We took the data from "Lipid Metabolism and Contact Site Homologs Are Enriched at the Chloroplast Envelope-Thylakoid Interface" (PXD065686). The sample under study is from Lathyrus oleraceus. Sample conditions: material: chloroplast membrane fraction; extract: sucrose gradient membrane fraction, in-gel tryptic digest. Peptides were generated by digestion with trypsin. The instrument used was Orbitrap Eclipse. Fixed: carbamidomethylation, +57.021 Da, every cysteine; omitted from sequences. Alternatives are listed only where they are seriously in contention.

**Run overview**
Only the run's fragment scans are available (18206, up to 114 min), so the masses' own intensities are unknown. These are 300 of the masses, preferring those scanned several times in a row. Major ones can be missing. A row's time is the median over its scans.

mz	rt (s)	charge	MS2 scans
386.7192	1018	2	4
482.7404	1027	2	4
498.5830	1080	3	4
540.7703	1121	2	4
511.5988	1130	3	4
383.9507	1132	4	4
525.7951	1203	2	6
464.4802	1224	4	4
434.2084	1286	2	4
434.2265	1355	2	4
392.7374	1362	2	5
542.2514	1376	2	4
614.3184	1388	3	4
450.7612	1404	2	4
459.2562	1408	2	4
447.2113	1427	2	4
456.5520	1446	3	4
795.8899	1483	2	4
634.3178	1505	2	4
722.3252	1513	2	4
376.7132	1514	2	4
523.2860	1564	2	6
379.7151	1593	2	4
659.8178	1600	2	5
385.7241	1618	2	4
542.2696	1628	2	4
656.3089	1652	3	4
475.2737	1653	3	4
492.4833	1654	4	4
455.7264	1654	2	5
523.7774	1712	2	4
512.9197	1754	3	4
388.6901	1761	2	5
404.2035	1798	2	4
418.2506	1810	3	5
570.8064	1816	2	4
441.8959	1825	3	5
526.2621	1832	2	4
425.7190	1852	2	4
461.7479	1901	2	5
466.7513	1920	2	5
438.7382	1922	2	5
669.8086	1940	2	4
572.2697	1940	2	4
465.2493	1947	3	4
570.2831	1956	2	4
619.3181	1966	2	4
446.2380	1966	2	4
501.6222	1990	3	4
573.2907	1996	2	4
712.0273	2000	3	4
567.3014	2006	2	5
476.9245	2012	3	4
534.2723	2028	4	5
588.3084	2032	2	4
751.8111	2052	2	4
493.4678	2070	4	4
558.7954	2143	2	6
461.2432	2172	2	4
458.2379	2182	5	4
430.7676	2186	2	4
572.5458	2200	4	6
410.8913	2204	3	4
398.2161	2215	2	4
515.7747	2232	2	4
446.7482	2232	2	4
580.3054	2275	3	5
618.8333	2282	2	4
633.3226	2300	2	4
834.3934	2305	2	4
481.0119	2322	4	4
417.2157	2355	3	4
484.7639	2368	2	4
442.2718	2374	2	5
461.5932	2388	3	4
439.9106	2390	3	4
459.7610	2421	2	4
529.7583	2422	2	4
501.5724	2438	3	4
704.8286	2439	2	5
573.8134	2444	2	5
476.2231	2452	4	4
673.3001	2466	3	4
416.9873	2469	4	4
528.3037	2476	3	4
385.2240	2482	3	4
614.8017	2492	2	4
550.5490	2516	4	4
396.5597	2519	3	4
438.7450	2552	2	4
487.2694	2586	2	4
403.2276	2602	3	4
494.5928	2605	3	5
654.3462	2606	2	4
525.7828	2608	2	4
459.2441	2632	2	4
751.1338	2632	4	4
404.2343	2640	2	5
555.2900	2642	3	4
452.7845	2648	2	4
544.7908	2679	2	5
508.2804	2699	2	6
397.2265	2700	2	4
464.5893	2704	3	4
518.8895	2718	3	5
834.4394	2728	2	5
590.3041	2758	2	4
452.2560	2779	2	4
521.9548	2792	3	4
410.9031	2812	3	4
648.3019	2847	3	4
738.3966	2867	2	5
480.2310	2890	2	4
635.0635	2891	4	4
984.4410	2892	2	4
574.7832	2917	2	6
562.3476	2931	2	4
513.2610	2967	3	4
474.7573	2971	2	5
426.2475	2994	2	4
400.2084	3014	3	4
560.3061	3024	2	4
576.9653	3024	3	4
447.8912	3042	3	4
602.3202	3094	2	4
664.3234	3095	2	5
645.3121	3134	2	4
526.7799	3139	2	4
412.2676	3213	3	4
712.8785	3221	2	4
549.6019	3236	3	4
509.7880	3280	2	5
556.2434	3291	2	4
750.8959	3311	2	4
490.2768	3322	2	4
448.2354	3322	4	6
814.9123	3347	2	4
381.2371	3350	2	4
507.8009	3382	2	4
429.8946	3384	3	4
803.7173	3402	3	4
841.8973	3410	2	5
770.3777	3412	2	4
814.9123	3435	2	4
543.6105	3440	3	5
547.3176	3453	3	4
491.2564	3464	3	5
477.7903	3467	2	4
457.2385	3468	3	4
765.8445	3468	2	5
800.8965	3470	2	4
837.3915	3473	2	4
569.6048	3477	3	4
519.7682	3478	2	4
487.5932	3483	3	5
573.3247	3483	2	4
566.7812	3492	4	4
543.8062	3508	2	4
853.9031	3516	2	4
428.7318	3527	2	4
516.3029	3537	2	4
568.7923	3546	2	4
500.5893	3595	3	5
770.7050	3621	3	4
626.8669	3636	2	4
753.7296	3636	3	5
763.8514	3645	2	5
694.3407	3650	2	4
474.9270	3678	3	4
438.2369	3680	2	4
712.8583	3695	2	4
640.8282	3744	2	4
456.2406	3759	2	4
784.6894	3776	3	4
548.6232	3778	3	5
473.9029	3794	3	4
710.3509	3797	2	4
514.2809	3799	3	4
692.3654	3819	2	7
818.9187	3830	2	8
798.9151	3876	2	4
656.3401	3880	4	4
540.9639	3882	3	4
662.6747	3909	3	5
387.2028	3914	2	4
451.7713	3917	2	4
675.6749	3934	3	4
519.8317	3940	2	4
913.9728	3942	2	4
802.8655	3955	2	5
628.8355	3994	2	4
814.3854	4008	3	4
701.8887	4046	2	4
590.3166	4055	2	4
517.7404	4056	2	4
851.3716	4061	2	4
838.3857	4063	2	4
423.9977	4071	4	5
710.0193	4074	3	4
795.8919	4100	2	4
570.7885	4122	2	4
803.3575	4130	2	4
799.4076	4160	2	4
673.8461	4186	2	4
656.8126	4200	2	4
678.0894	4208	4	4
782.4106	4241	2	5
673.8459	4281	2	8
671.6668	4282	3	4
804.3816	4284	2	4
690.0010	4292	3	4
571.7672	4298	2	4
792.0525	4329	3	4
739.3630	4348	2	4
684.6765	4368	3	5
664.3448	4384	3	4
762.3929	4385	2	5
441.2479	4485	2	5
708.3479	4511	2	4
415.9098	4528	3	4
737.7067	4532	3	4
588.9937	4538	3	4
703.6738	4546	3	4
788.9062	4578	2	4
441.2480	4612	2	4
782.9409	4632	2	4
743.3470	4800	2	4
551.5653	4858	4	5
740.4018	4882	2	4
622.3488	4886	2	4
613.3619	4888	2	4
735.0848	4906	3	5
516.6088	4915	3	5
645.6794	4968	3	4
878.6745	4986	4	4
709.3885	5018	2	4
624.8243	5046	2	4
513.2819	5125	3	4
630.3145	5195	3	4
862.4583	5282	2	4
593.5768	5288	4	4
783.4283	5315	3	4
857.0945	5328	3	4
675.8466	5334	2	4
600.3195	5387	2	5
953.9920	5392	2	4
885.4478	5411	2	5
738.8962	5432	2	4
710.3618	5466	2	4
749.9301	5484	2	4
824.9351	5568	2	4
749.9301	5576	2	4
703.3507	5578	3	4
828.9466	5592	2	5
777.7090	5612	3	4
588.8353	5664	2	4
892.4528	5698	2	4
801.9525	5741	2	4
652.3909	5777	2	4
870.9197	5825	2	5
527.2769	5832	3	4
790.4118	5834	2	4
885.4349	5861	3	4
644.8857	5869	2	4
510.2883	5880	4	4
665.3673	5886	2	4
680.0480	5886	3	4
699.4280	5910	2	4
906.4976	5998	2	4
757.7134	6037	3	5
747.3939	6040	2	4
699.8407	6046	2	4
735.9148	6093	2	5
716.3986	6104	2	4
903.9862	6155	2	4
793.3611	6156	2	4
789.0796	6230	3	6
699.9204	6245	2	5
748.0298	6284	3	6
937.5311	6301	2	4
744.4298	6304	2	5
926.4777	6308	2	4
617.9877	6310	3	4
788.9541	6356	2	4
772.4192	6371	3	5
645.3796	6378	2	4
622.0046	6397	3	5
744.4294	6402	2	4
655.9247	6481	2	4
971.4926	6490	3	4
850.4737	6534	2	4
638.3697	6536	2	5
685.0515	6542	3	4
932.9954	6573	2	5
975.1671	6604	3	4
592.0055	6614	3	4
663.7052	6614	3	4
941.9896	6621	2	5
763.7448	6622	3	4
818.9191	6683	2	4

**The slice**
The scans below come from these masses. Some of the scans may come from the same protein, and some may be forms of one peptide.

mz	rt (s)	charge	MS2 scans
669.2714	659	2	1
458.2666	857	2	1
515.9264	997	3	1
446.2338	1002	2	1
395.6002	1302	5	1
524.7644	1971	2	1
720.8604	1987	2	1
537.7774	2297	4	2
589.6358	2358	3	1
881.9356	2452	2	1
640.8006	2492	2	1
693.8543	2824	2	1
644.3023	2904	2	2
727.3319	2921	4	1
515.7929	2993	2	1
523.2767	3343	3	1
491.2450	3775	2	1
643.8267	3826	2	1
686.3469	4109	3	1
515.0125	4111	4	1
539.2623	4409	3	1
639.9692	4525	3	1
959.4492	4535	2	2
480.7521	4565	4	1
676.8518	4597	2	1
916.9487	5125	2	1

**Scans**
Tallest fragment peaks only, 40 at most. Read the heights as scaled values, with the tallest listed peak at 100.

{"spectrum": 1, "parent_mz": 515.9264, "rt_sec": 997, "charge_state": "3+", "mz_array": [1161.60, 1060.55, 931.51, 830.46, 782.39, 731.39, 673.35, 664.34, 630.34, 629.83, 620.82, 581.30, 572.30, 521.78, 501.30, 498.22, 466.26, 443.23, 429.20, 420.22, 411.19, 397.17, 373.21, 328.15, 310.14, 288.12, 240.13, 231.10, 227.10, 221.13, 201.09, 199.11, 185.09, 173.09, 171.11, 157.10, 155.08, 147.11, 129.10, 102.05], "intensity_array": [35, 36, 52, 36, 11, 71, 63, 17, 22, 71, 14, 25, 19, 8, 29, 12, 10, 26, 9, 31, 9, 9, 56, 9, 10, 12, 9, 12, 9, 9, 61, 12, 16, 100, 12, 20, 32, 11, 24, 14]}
Likeliest peptide: AESPTETVTEKPEK (confidence 0.99)
Fragment matches:
173.09	a2
731.39	y6
629.83	y11^2+
673.35	y12^2+
201.09	b2
373.21	y3
931.51	y8
830.46	y7
1060.55	y9
1161.60	y10
420.22	y11^3+
501.30	y4
581.30	y10^2+
129.10	y1-H2O
630.34	y5
157.10	int(SP-CO)
572.30	y10-H2O^2+
664.34	y12-H2O^2+
185.09	int(SP)
102.05	immonium E
620.82	y11-H2O^2+
231.10	int(TE)
199.11	int(PT)
171.11	int(PT-CO)
288.12	b3
147.11	y1
466.26	y8^2+
310.14	int(PTE-H2O)
328.15	int(PTE)
227.10	int(PE)
429.20	int(PTET)
521.78	y9-H2O^2+

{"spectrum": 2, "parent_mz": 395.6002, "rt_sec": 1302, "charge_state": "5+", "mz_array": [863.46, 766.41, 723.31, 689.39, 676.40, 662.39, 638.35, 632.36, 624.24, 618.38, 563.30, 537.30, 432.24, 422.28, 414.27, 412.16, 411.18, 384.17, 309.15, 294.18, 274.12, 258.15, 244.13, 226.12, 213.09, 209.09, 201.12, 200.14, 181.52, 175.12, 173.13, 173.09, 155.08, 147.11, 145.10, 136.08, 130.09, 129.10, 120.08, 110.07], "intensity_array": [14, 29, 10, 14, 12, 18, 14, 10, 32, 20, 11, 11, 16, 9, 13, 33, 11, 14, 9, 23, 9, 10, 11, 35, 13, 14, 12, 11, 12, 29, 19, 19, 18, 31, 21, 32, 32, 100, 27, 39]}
Likeliest peptide: QYHPDVNKEPGATDKFK (confidence 0.90)
Fragment matches:
129.10	y1-H2O
110.07	immonium H
226.12	int(PGA)
412.16	b3-NH3
130.09	y1-NH3
136.08	immonium Y
624.24	b5-NH3
147.11	y1
766.41	y7
120.08	immonium F
294.18	y2
145.10	int(AT-CO)
173.09	int(AT)
155.08	int(PG)
432.24	y8^2+
638.35	y5
863.46	y8
213.09	int(PD)
537.30	y4
411.18	b3-H2O
244.13	int(DK)
723.31	b6-NH3
258.15	int(KE)
274.12	b2-H2O
422.28	y3

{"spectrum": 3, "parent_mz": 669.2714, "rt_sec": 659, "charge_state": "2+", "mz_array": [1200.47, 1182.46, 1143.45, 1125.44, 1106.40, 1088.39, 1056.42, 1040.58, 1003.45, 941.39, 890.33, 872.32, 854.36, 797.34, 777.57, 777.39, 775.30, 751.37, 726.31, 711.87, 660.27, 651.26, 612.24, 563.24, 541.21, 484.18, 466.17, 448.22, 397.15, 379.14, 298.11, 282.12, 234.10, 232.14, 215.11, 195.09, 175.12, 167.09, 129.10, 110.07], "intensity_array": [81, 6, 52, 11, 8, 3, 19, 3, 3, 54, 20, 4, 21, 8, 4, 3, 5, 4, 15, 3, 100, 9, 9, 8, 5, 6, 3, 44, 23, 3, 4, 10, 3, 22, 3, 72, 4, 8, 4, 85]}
Likeliest peptide: HGSDSGAYDSEGR (confidence 0.99)
Fragment matches:
660.27	parent-H2O^2+
110.07	immonium H
1200.47	y12
195.09	b2
941.39	y9
1143.45	y11
448.22	y4
397.15	b4
232.14	y2
854.36	y8
890.33	b9
1056.42	y10
726.31	y6
1125.44	y11-H2O
282.12	b3
612.24	b7
1106.40	b11
167.09	a2
563.24	y5
797.34	y7
1182.46	y12-H2O
484.18	b5
775.30	b8
175.12	y1
872.32	b9-H2O
215.11	y2-NH3
466.17	b5-H2O
379.14	b4-H2O
1088.39	b11-H2O

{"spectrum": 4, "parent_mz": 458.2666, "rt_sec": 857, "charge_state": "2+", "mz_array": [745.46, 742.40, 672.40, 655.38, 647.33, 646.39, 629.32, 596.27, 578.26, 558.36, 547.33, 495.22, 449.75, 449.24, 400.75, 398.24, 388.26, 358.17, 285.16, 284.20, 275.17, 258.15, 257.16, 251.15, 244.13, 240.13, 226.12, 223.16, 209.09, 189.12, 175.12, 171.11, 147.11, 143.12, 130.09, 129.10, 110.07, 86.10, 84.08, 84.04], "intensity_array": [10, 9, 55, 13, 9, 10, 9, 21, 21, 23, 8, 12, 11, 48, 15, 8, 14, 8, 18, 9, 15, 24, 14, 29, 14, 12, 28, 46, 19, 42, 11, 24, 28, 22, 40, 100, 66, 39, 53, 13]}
Likeliest peptide: DKNGLLQK (confidence 0.99)
Fragment matches:
129.10	y1-H2O
672.40	y6
84.08	immonium K-NH3
130.09	y1-NH3
86.10	immonium L/I
147.11	y1
226.12	b2-H2O
258.15	y2-NH3
558.36	y5
285.16	int(NGL)
275.17	y2
400.75	y7^2+
388.26	y3
257.16	y2-H2O
244.13	b2
84.04	immonium Q-NH3
655.38	y6-NH3
449.75	parent-NH3^2+
284.20	int(GLL)
358.17	b3
398.24	int(NGLL)

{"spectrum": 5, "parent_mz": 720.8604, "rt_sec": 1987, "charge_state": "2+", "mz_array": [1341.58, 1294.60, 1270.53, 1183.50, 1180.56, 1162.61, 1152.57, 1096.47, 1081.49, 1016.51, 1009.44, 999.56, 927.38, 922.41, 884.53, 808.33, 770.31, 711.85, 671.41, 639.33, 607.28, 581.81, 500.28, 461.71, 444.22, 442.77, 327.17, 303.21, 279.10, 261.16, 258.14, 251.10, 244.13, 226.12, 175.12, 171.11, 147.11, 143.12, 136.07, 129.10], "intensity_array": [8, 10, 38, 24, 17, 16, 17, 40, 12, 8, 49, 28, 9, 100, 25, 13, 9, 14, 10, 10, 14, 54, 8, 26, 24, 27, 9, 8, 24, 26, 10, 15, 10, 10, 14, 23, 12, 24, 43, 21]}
Likeliest peptide: YDYN(deam)GRPLTVNK (confidence 0.99)
Fragment matches:
581.81	y10^2+
136.07	immonium Y
999.56	y9
442.77	y8^2+
261.16	y2
884.53	y8
279.10	b2
129.10	y1-H2O
1180.56	b10
1152.57	a10
1162.61	y10
251.10	a2
711.85	parent-H2O^2+
147.11	y1
1081.49	b9
639.33	y11^2+
671.41	y6
244.13	y2-NH3
1294.60	b11
770.31	b6
500.28	y9^2+

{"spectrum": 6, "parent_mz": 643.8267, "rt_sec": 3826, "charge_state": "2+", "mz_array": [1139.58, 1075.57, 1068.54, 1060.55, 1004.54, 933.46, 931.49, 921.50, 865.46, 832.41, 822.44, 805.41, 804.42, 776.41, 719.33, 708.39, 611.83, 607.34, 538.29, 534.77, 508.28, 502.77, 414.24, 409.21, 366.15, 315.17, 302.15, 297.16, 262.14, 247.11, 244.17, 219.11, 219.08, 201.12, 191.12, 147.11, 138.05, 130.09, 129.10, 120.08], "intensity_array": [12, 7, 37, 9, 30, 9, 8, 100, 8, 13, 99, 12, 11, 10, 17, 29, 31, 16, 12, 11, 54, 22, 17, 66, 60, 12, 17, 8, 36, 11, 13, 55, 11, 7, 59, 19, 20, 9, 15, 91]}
Likeliest peptide: FAM(ox)VNTVVFDK (confidence 0.99)
Fragment matches:
921.50	y8
822.44	y7
120.08	immonium F
409.21	y3
366.15	b3
191.12	a2
219.11	b2
508.28	y4
1068.54	y9
262.14	y2
611.83	parent-CH4SO^2+
1004.54	y9-CH4SO
708.39	y6
502.77	y9-CH4SO^2+
147.11	y1
414.24	int(VNTV)
302.15	b3-CH4SO
607.34	y5
129.10	y1-H2O
315.17	int(VNT)
1139.58	y10
805.41	y7-NH3
804.42	y7-H2O
534.77	y9^2+
219.08	int(AM(ox))
247.11	int(M(ox)V)
130.09	y1-NH3
297.16	int(VNT-H2O)
201.12	int(TV)

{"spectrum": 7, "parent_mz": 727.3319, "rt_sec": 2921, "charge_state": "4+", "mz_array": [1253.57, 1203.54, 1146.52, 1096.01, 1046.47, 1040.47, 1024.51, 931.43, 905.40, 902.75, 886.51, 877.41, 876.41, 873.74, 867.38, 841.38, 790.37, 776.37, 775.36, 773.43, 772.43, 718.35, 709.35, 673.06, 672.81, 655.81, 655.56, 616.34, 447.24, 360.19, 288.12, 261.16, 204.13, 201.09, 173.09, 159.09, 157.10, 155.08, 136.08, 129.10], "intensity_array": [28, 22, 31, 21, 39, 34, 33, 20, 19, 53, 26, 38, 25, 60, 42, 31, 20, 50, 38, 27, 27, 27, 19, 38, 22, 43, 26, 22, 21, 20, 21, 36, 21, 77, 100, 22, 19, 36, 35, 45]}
Against scan 1, this peptide measures about 1360.54 Da heavier. The peaks in common include that scan's b2 and b3. Moved by the same mass, divided by the ion's charge: that scan's y8^2+ to 1146.52 (y19^2+ here), y11^3+ to 873.74 (y22^3+ here).
Likeliest peptide: AESPTETVTEKPEKSEEEDDDLWNK (confidence 0.99)
Fragment matches:
173.09	a2
201.09	b2
873.74	y22^3+
902.75	y23^3+
129.10	y1-H2O
655.81	y22^4+ isotope
867.38	y14^2+
1046.47	y17^2+
261.16	y2
1146.52	y19^2+
841.38	y21^3+
655.56	y22^4+
159.09	immonium W
288.12	b3
1096.01	y18^2+
447.24	y3
931.43	y15^2+
790.37	y6
905.40	y7

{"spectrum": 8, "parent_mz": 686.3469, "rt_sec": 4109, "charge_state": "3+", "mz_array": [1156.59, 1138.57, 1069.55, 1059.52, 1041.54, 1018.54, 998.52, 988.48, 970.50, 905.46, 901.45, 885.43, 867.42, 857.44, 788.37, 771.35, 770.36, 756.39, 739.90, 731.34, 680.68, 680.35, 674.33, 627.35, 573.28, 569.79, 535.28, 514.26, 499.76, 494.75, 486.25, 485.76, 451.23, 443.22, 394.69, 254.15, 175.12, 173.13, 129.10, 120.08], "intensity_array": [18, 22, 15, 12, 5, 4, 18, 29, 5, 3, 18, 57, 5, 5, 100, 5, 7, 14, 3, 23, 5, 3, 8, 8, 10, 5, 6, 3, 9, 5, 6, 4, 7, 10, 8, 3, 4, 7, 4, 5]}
Likeliest peptide: EREVLEELASLGGTSSHSR (confidence 0.99)
Fragment matches:
788.37	y8
885.43	b7
988.48	y10
731.34	y7
1138.57	b10-H2O
998.52	b8
1156.59	b10
901.45	y9
1069.55	b9
756.39	b6
1059.52	y11
443.22	b7^2+
573.28	y5
499.76	b8^2+
394.69	y8^2+
627.35	b5
674.33	y6
451.23	y9^2+
770.36	y8-H2O
535.28	b9^2+
494.75	y10^2+
680.68	parent-H2O^3+ isotope
569.79	b10-H2O^2+
867.42	b7-H2O
857.44	a7
175.12	y1
514.26	b4
680.35	parent-H2O^3+

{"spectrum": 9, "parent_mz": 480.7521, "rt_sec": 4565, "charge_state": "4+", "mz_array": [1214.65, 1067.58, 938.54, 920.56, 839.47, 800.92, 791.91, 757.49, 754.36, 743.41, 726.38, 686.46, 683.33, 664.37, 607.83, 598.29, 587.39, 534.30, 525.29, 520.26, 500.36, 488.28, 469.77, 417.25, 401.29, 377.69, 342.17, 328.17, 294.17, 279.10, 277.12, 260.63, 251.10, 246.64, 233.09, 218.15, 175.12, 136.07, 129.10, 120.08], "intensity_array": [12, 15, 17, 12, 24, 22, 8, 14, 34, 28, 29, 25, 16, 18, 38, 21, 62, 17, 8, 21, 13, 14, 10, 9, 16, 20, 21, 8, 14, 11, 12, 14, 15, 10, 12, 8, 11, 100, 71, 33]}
Likeliest peptide: GVYDGTLFEVLKNEHAK (confidence 0.99)
Fragment matches:
136.07	immonium Y
129.10	a2
607.83	y10^2+
120.08	immonium F
726.38	y6
743.41	y13^2+
839.47	y7
800.92	y14^2+
598.29	y5
664.37	y11^2+
938.54	y8
534.30	y9^2+
1067.58	y9
251.10	int(YD-CO)
277.12	int(FE)
1214.65	y10
279.10	int(YD)
469.77	y8^2+
791.91	y14-H2O^2+
218.15	y2
525.29	y9-H2O^2+

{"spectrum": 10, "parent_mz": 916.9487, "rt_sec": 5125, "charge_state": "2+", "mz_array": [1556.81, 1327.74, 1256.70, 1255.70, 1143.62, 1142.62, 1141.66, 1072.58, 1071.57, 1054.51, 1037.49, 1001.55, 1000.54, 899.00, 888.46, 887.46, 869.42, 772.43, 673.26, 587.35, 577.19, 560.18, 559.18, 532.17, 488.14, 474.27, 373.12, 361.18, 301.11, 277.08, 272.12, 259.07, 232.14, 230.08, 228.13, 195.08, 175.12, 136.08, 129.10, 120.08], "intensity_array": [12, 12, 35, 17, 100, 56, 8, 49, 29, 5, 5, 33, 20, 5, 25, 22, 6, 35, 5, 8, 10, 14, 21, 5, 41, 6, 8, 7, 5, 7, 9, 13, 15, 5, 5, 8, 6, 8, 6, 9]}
Likeliest peptide: EM(ox)NDAIAALDGQILEGR at M+1 (confidence 0.99)
Fragment matches:
1143.62	y11 isotope
1142.62	y11
1072.58	y10 isotope
488.14	b4-H2O
772.43	y7
1256.70	y12 isotope
1001.55	y9 isotope
1071.57	y10
888.46	y8 isotope
887.46	y8
559.18	b5-H2O
1000.54	y9
1255.70	y12
232.14	y2
259.07	b2-H2O
577.19	b5
373.12	b3-H2O
587.35	y5
277.08	b2
361.18	y3
175.12	y1
474.27	y4
301.11	int(NDA)
230.08	int(ND)

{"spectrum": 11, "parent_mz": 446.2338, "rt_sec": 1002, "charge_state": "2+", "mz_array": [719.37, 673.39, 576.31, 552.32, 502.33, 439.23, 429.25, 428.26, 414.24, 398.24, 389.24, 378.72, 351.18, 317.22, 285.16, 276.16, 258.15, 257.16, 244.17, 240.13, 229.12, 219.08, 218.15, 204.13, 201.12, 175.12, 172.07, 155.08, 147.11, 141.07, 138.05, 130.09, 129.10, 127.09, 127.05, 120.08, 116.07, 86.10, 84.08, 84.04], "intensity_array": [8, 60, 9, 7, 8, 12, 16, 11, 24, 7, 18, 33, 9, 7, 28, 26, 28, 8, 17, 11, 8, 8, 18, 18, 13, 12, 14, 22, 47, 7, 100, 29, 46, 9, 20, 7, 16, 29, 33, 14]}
Likeliest peptide: AM(ox)GNLIEK (confidence 0.99)
Fragment matches:
673.39	y6
147.11	y1
129.10	y1-H2O
84.08	immonium K-NH3
130.09	y1-NH3
86.10	immonium L/I
258.15	y2-H2O
285.16	int(GNL)
276.16	y2
414.24	parent-CH4SO^2+
155.08	b2-CH4SO
389.24	y3
84.04	immonium E-H2O
439.23	b5-CH4SO
219.08	b2
502.33	y4
552.32	b6-CH4SO
398.24	int(GNLI)

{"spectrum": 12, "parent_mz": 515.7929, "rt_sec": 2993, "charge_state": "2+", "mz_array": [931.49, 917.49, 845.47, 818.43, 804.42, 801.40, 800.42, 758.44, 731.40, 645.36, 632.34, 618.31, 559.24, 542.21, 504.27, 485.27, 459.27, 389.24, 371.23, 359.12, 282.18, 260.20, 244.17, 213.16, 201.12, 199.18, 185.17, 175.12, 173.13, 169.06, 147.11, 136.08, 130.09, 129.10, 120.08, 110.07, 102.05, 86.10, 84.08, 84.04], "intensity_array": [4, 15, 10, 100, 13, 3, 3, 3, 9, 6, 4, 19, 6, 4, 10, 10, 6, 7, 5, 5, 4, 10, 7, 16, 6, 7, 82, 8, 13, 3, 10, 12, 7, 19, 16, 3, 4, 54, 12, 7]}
Likeliest peptide: LVSLNN(deam)EIK (confidence 0.95)
Fragment matches:
818.43	y7
185.17	a2
86.10	immonium L/I
129.10	y1-H2O
618.31	y5
213.16	b2
917.49	y8
173.13	int(SL-CO)
84.08	immonium K-NH3
504.27	y4
147.11	y1
260.20	y2
731.40	y6
389.24	y3
84.04	immonium E-H2O
130.09	y1-NH3
201.12	int(SL)
371.23	y3-H2O
359.12	int(NN(deam)E)
102.05	immonium E
282.18	b3-H2O
801.40	y7-NH3
800.42	y7-H2O

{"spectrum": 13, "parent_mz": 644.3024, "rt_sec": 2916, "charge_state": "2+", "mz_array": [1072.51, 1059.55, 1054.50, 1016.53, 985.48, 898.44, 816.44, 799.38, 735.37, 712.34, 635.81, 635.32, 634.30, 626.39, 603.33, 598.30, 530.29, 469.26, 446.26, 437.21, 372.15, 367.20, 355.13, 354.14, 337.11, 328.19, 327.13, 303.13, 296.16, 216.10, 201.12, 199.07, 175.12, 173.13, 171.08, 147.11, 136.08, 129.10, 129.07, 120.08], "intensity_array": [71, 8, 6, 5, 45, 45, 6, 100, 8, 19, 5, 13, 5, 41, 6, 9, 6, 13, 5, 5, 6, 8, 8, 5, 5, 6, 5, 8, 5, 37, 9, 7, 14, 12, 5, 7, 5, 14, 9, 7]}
Likeliest peptide: TNSSVSNEFFR (confidence 0.99)
Fragment matches:
799.38	y6
1072.51	y9
985.48	y8
898.44	y7
216.10	b2
712.34	y5
175.12	y1
469.26	y3
598.30	y4
303.13	b3
199.07	b2-NH3
120.08	immonium F
372.15	b4-H2O
1054.50	y9-H2O

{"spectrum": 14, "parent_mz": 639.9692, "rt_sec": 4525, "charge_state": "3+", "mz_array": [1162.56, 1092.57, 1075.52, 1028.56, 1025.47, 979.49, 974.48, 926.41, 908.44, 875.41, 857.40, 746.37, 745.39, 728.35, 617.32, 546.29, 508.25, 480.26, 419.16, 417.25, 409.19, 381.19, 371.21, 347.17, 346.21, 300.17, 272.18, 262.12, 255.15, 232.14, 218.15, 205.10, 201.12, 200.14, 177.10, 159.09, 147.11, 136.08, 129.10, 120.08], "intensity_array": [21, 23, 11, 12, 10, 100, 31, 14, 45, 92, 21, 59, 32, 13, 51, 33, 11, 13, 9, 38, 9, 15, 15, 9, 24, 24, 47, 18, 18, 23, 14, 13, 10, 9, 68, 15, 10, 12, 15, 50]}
Likeliest peptide: GFGFVTM(ox)STVEEAEAGAAK (confidence 0.99)
Fragment matches:
979.49	b10-CH4SO
875.41	y9
177.10	a2
746.37	y8
617.32	y7
120.08	immonium F
417.25	y5
546.29	y6
974.48	y10
346.21	y4
857.40	y17^2+
1162.56	y12
262.12	b3
381.19	a4
129.10	y1-H2O
926.41	b9-H2O
218.15	y2
728.35	y8-H2O
205.10	b2
480.26	a5
508.25	b5
1075.52	y11
147.11	y1
201.12	y2-NH3
1025.47	b10-H2O
409.19	b4

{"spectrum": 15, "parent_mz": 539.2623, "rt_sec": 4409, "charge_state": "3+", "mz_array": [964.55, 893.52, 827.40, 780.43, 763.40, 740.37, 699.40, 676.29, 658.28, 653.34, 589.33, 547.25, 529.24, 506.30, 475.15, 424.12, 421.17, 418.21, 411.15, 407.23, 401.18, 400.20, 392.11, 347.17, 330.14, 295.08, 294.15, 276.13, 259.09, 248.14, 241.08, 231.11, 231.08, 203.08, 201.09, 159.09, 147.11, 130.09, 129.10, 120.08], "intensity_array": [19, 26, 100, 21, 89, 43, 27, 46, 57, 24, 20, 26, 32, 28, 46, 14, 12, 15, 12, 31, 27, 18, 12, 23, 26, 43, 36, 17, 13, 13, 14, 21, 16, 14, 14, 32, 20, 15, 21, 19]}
Likeliest peptide: QFAAEEISSM(ox)VLM(ox)K (confidence 0.99)
Fragment matches:
827.40	y7
763.40	y7-CH4SO
658.28	b6-H2O
676.29	b6
740.37	y6
294.15	y2
529.24	b5-H2O
407.23	y3
506.30	y4
401.18	b4-NH3
547.25	b5
653.34	y5
347.17	b3
129.10	y1-H2O
147.11	y1
120.08	immonium F
400.20	b4-H2O
276.13	b2
130.09	y1-NH3
418.21	b4
201.09	int(AE)
241.08	int(EE-H2O)
248.14	a2
259.09	int(EE)
421.17	int(SSM(ox)V)

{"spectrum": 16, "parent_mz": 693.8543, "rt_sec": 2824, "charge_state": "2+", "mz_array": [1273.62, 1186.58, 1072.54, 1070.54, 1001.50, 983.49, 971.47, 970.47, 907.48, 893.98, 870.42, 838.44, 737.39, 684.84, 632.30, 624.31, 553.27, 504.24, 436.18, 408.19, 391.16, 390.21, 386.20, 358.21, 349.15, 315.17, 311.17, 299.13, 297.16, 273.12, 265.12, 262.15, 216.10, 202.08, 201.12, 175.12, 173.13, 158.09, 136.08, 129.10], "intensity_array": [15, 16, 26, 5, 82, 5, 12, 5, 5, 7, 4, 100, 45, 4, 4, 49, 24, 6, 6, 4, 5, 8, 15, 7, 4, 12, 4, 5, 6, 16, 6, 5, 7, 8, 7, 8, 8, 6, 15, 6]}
Likeliest peptide: ISNAYTLAYQSR (confidence 0.99)
Fragment matches:
838.44	y7
1001.50	y8
624.31	y5
737.39	y6
1072.54	y9
553.27	y4
273.12	int(SNA)
1186.58	y10
1273.62	y11
136.08	immonium Y
386.20	b4
315.17	b3
390.21	y3
173.13	a2
202.08	int(SN)
175.12	y1
201.12	b2
216.10	int(QS)
358.21	a4
436.18	int(SNAY)
297.16	b3-H2O
158.09	y1-NH3
265.12	int(YT)
983.49	y8-H2O
262.15	y2
349.15	int(NAY)
632.30	b6-H2O

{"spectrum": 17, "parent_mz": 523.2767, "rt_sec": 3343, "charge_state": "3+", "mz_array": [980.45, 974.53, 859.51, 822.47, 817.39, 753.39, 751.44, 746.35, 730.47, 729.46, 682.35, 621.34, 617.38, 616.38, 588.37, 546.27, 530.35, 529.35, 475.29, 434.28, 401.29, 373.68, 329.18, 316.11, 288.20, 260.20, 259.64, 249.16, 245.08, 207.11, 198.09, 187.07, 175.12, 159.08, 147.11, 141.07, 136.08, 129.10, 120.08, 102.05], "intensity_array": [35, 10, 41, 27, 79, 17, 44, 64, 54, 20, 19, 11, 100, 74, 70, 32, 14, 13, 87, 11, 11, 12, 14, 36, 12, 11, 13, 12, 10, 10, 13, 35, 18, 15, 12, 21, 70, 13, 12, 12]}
Likeliest peptide: M(ox)REIAEAYLGSAIK (confidence 0.99)
Fragment matches:
475.29	y5
817.39	b7
136.08	immonium Y
588.37	y6
746.35	b6
751.44	y7
980.45	b8
546.27	b4
822.47	y8
141.07	int(SA-H2O)
682.35	b6-CH4SO
753.39	b7-CH4SO
159.08	int(SA)
329.18	int(LGSA)
129.10	y1-H2O
147.11	y1
373.68	b6^2+
102.05	immonium E
260.20	y2
Another precursor seems to contribute: ADEISQIIR (2+), giving y1 175.12, b2 187.07, y2 288.20, b3 316.11, y3 401.29, y4 529.35, y5 616.38, y6 729.46

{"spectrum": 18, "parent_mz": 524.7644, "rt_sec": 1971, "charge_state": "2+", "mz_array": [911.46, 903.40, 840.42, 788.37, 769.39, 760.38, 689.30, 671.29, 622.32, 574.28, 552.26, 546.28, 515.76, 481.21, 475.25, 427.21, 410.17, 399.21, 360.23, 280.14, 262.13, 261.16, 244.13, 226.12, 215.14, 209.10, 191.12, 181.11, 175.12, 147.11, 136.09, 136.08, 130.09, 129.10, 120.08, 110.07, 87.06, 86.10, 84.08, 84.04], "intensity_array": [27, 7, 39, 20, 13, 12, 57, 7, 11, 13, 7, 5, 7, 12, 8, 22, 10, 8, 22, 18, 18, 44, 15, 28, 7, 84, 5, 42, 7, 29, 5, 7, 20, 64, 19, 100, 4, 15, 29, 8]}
Likeliest peptide: HAAFFDVNK (confidence 0.99)
Fragment matches:
110.07	immonium H
209.10	b2
129.10	y1-H2O
689.30	b6
261.16	y2
181.11	a2
840.42	y7
147.11	y1
84.08	immonium K-NH3
911.46	y8
427.21	b4
360.23	y3
788.37	b7
130.09	y1-NH3
120.08	immonium F
280.14	b3
262.13	b3-H2O
244.13	y2-NH3
574.28	b5
769.39	y6
760.38	a7
481.21	int(AFFD)
622.32	y5
410.17	int(FFD)
475.25	y4
399.21	a4
671.29	b6-H2O
515.76	parent-H2O^2+
546.28	a5
87.06	immonium N

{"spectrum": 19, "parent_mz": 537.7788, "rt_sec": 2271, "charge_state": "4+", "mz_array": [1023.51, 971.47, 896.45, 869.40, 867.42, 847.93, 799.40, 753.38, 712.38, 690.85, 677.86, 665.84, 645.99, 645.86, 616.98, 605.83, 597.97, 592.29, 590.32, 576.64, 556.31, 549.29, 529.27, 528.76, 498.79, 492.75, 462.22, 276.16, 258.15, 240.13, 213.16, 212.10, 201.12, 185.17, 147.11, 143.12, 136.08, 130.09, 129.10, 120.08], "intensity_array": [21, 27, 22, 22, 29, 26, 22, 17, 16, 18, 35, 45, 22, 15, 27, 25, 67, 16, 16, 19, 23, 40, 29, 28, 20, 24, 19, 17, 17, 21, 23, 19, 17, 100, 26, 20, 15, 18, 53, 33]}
Likeliest peptide: VISGPGEKPM(ox)IGVNYKGEEK (confidence 0.99)
Fragment matches:
185.17	a2
597.97	y16^3+
129.10	y1-H2O
867.42	y7
616.98	y17^3+
847.93	y15^2+
147.11	y1
213.16	b2
896.45	y16^2+
645.99	y18^3+
1023.51	y9
462.22	y4
212.10	int(GPG)
130.09	y1-NH3
690.85	y12^2+
276.16	y2
753.38	y6
201.12	int(IS)
258.15	y2-H2O
590.32	y5
136.08	immonium Y

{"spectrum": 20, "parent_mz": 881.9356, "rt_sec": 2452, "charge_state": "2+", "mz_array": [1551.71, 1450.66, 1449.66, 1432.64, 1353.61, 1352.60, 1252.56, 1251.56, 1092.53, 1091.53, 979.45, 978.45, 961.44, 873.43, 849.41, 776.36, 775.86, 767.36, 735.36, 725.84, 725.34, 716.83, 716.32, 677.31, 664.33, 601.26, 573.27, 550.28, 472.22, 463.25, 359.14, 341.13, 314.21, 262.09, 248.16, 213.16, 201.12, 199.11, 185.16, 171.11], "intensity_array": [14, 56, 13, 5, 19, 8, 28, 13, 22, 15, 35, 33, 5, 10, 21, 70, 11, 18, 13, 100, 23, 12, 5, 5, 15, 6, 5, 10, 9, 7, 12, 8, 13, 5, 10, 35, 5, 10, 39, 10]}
Likeliest peptide: IVTPTCIENANSSQTK (confidence 0.99)
Fragment matches:
185.16	a2
979.45	y9 isotope
213.16	b2
978.45	y9
725.34	y13^2+
849.41	y8
664.33	y6
1091.53	y10
1251.56	y11
314.21	b3
1449.66	y13
735.36	y7
359.14	int(PTC)
775.86	y14^2+
873.43	parent-NH3^2+
171.11	int(TP-CO)
550.28	y5
199.11	int(TP)
248.16	y2
472.22	int(PTCI)
341.13	int(PTC-H2O)
1352.60	y12
463.25	y4
601.26	int(PTCIE)
201.12	int(VT)
262.09	int(TC)
1432.64	y13-NH3

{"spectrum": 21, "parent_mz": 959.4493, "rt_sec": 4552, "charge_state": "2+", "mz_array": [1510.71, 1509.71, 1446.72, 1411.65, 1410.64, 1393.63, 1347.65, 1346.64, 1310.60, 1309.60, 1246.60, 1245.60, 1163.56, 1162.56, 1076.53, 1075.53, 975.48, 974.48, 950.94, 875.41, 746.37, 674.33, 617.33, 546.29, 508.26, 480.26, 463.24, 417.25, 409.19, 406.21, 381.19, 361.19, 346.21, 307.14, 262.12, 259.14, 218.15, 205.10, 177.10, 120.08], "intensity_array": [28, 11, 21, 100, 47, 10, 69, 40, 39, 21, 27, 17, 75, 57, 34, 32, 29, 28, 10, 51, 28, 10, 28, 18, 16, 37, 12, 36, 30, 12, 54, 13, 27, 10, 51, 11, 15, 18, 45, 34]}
The same neutral mass as scan 14, at another charge and at about the same time. The peaks in common include that scan's y5, y6, y7, y8, y9, y10, y11 and y12.
Likeliest peptide: GFGFVTM(ox)STVEEAEAGAAK (confidence 0.99)
Fragment matches:
1163.56	y12 isotope
1162.56	y12
381.19	a4
262.12	b3
875.41	y9
1410.64	y14
177.10	a2
1346.64	y14-CH4SO
480.26	a5
417.25	y5
120.08	immonium F
1076.53	y11 isotope
1075.53	y11
409.19	b4
975.48	y10 isotope
974.48	y10
746.37	y8
617.33	y7
346.21	y4
1309.60	y13
546.29	y6
205.10	b2
1245.60	y13-CH4SO
508.26	b5
218.15	y2
1509.71	y15
950.94	parent-NH3^2+

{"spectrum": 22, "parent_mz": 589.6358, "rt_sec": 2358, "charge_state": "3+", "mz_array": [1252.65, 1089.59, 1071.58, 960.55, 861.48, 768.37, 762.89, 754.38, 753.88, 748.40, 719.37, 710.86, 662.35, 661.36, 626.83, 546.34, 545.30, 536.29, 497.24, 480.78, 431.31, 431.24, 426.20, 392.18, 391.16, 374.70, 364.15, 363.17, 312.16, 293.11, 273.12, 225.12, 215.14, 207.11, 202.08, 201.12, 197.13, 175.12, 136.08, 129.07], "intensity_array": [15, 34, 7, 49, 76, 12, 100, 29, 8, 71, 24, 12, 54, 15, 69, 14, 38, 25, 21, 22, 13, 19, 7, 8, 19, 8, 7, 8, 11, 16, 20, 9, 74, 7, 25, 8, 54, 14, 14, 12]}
Likeliest peptide: EISNAYEVLSDDKKR (confidence 0.99)
Fragment matches:
762.89	y13^2+
861.48	y7
215.14	a2
748.40	y6
626.83	y10^2+
662.35	y11^2+
960.55	y8
545.30	y9^2+
1089.59	y9
754.38	y13-NH3^2+
202.08	int(SN)
536.29	y9-H2O^2+
719.37	y12^2+
480.78	y8^2+
497.24	b5-H2O
273.12	int(SNA)
431.24	y7^2+
293.11	int(YE)
1252.65	y10
661.36	y5
546.34	y4
175.12	y1
136.08	immonium Y
431.31	y3
710.86	y12-NH3^2+
312.16	b3-H2O
225.12	b2-H2O
374.70	y6^2+
392.18	int(YEV)
753.88	y13-H2O^2+
201.12	int(IS)
426.20	b4-H2O
1071.58	y9-H2O
364.15	int(AYE)

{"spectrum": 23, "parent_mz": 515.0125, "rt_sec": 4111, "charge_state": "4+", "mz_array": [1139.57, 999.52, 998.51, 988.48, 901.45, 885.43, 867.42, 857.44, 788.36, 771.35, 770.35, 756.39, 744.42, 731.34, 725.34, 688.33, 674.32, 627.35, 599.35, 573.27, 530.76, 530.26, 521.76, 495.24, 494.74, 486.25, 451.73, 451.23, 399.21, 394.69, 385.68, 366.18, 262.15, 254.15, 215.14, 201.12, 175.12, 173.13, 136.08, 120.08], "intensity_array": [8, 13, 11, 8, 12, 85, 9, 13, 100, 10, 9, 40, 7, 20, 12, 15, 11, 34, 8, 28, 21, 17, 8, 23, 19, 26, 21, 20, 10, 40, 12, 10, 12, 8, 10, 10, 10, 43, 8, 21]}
The same neutral mass as scan 8, at another charge and at about the same time. Recurring here: that scan's y6, y7, y8, y8^2+, y9, y9^2+, y10 and y10^2+.
Likeliest peptide: EREVLEELASLGGTSSHSR (confidence 0.99)
Fragment matches:
788.36	y8
885.43	b7
173.13	int(SL-CO)
756.39	b6
394.69	y8^2+
627.35	b5
573.27	y5
486.25	y4
495.24	y10^2+ isotope
451.73	y9^2+ isotope
530.76	y11^2+ isotope
451.23	y9^2+
731.34	y7
494.74	y10^2+
530.26	y11^2+
857.44	a7
999.52	b8 isotope
262.15	y2
385.68	y8-H2O^2+
901.45	y9
674.32	y6
998.51	b8
201.12	int(SL)
175.12	y1
399.21	y3
366.18	y7^2+
770.35	y8-H2O
867.42	b7-H2O
988.48	y10
599.35	a5

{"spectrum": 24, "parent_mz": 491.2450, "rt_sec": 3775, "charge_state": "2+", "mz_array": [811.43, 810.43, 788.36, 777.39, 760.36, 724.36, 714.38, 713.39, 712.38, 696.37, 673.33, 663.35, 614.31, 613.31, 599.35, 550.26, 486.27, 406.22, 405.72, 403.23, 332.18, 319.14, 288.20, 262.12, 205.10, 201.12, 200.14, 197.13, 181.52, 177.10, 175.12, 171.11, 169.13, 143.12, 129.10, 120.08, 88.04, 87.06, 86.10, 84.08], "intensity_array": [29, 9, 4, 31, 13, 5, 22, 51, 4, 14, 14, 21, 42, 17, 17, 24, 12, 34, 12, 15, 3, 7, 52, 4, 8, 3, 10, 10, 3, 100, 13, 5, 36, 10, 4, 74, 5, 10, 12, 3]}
Likeliest peptide: GFNLM(ox)DLR (confidence 0.99)
Fragment matches:
177.10	a2
120.08	immonium F
288.20	y2
713.39	y6-CH4SO
777.39	y6
550.26	y4
663.35	y5
599.35	y5-CH4SO
403.23	y3
760.36	y6-NH3
175.12	y1
86.10	immonium L/I
486.27	y4-CH4SO
87.06	immonium N
205.10	b2
319.14	b3
88.04	immonium D
262.12	int(FN)
332.18	y5^2+

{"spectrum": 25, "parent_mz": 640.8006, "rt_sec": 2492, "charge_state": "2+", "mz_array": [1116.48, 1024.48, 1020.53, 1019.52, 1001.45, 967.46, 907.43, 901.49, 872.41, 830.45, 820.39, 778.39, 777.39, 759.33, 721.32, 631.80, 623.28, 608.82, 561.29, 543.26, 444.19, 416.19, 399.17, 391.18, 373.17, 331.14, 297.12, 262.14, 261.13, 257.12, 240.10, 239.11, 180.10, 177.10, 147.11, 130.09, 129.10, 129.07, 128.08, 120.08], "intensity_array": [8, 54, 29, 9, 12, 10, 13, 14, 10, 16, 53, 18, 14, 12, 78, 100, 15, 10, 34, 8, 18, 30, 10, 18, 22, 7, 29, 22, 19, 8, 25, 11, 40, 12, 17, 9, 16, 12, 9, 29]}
Likeliest peptide: QQGFVCGIEDK (confidence 0.99)
Fragment matches:
631.80	parent-H2O^2+
721.32	y6
1024.48	y9
820.39	y7
561.29	y5
120.08	immonium F
297.12	b3-NH3
240.10	b2-NH3
262.14	y2
373.17	y3-H2O
391.18	y3
444.19	b4-NH3
147.11	y1
129.10	y1-H2O
759.33	b7-H2O
1001.45	b9-H2O
239.11	b2-H2O
967.46	y8
872.41	b8-H2O
130.09	y1-NH3
543.26	b5-NH3
257.12	b2
1116.48	b10-H2O
331.14	int(CGI)

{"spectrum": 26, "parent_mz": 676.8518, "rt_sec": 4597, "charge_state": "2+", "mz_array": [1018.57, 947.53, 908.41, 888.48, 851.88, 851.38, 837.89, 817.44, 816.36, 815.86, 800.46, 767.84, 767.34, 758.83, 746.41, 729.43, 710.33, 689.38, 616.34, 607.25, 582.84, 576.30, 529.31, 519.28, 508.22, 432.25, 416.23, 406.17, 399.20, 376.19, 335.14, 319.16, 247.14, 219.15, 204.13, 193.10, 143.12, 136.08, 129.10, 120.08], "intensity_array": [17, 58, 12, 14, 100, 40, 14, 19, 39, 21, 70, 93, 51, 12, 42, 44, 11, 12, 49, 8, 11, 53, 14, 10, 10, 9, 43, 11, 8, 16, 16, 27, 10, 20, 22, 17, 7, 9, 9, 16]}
Likeliest peptide: GYNAFALSIPSGR (confidence 0.99)
Fragment matches:
800.46	y8
947.53	y9
616.34	y6
729.43	y7
416.23	y4
1018.57	y10
193.10	a2
120.08	immonium F
335.14	b3
529.31	y5
406.17	b4
136.08	immonium Y
399.20	y4-NH3
607.25	b6-NH3
Another precursor seems to contribute: FVELHGDREGYDDPAIAAGLGSIDGK (4+), giving y2 204.13, b2 247.14, y3 319.16, b3 376.19, y4 432.25, y5 519.28, y6 576.30, y7 689.38, y8 746.41, y9 817.44, y10 888.48

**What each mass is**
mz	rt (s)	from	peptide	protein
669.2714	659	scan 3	HGSDSGAYDSEGR	Peroxygenase 4 (A0A9D4W514)
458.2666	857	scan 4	DKNGLLQK	Peroxygenase 4 (A0A9D4W514)
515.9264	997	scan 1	AESPTETVTEKPEK	DnaJ homologue (P92424)
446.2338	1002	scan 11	AM(ox)GNLIEK	Ferrochelatase (A0A9D4VIH0)
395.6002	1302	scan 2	QYHPDVNKEPGATDKFK	DnaJ homologue (P92424)
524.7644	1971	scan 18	HAAFFDVNK	Peroxygenase 4 (A0A9D4W514)
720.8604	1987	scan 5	YDYN(deam)GRPLTVNK	RRM domain-containing protein (A0A9D4WST4)
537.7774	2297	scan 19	VISGPGEKPM(ox)IGVNYKGEEK	a variant or close relative of Mediator of RNA polymerase II transcription subunit 37c (A0A9D4XTA7)
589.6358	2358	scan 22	EISNAYEVLSDDKKR	DnaJ homologue (P92424)
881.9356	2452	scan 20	IVTPTCIENANSSQTK	Polyamine N-acetyltransferase 1 (A0A9D4VMG0)
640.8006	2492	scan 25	QQGFVCGIEDK	Peroxygenase 4 (A0A9D4W514)
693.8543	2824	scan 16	ISNAYTLAYQSR	Ferrochelatase (A0A9D4VIH0)
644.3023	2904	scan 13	TNSSVSNEFFR	ycf2
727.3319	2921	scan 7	AESPTETVTEKPEKSEEEDDDLWNK	DnaJ homologue (P92424)
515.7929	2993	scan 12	LVSLNN(deam)EIK	ycf2
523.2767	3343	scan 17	M(ox)REIAEAYLGSAIK	Mediator of RNA polymerase II transcription subunit 37c (A0A9D4XTA7)
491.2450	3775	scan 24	GFNLM(ox)DLR	ycf2
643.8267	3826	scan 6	FAM(ox)VNTVVFDK	Polyamine N-acetyltransferase 1 (A0A9D4VMG0)
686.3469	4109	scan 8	EREVLEELASLGGTSSHSR	DnaJ homologue (P92424)
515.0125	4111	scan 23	EREVLEELASLGGTSSHSR	DnaJ homologue (P92424)
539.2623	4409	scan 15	QFAAEEISSM(ox)VLM(ox)K	Mediator of RNA polymerase II transcription subunit 37c (A0A9D4XTA7)
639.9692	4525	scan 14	GFGFVTM(ox)STVEEAEAGAAK	RRM domain-containing protein (A0A9D4WST4)
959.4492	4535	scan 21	GFGFVTM(ox)STVEEAEAGAAK	RRM domain-containing protein (A0A9D4WST4)
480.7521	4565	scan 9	GVYDGTLFEVLKNEHAK	Peroxygenase 4 (A0A9D4W514)
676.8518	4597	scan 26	GYNAFALSIPSGR	a variant or close relative of Protein DETOXIFICATION (A0A9D4ZY97)
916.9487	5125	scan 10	EM(ox)NDAIAALDGQILEGR at M+1	RRM domain-containing protein (A0A9D4WST4)

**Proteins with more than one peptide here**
- Scans 1, 2, 7, 8, 22 and 23: 5 peptides of DnaJ homologue (P92424). These scans cover residues 97-128, 416-434 and 454-478 of its 498 residues.
- Scans 3, 4, 9, 18 and 25: 5 peptides of Peroxygenase 4 (KIW84_061259, A0A9D4W514). These scans cover residues 30-40, 53-61, 121-133, 191-198 and 203-219 of its 224 residues.
- Scans 5, 10, 14 and 21: 3 peptides of RRM domain-containing protein (KIW84_053485, A0A9D4WST4). These scans cover residues 181-199, 203-214 and 289-305 of its 321 residues.
- Scans 6 and 20: 2 peptides of Polyamine N-acetyltransferase 1 (KIW84_072501, A0A9D4VMG0). These scans cover residues 576-586 and 600-615 of its 941 residues.
- Scans 11 and 16: 2 peptides of Ferrochelatase (KIW84_071082, A0A9D4VIH0). These scans cover residues 284-291 and 343-354 of its 527 residues.
- Scans 12, 13 and 24: 3 peptides of Protein Ycf2 (ycf2, D5MAH4). These scans cover residues 974-981, 1758-1768 and 1819-1827 of its 1827 residues.
- Scans 15, 17 and 19: 3 peptides of Mediator of RNA polymerase II transcription subunit 37c (KIW84_031828, A0A9D4XTA7) or of its close relatives.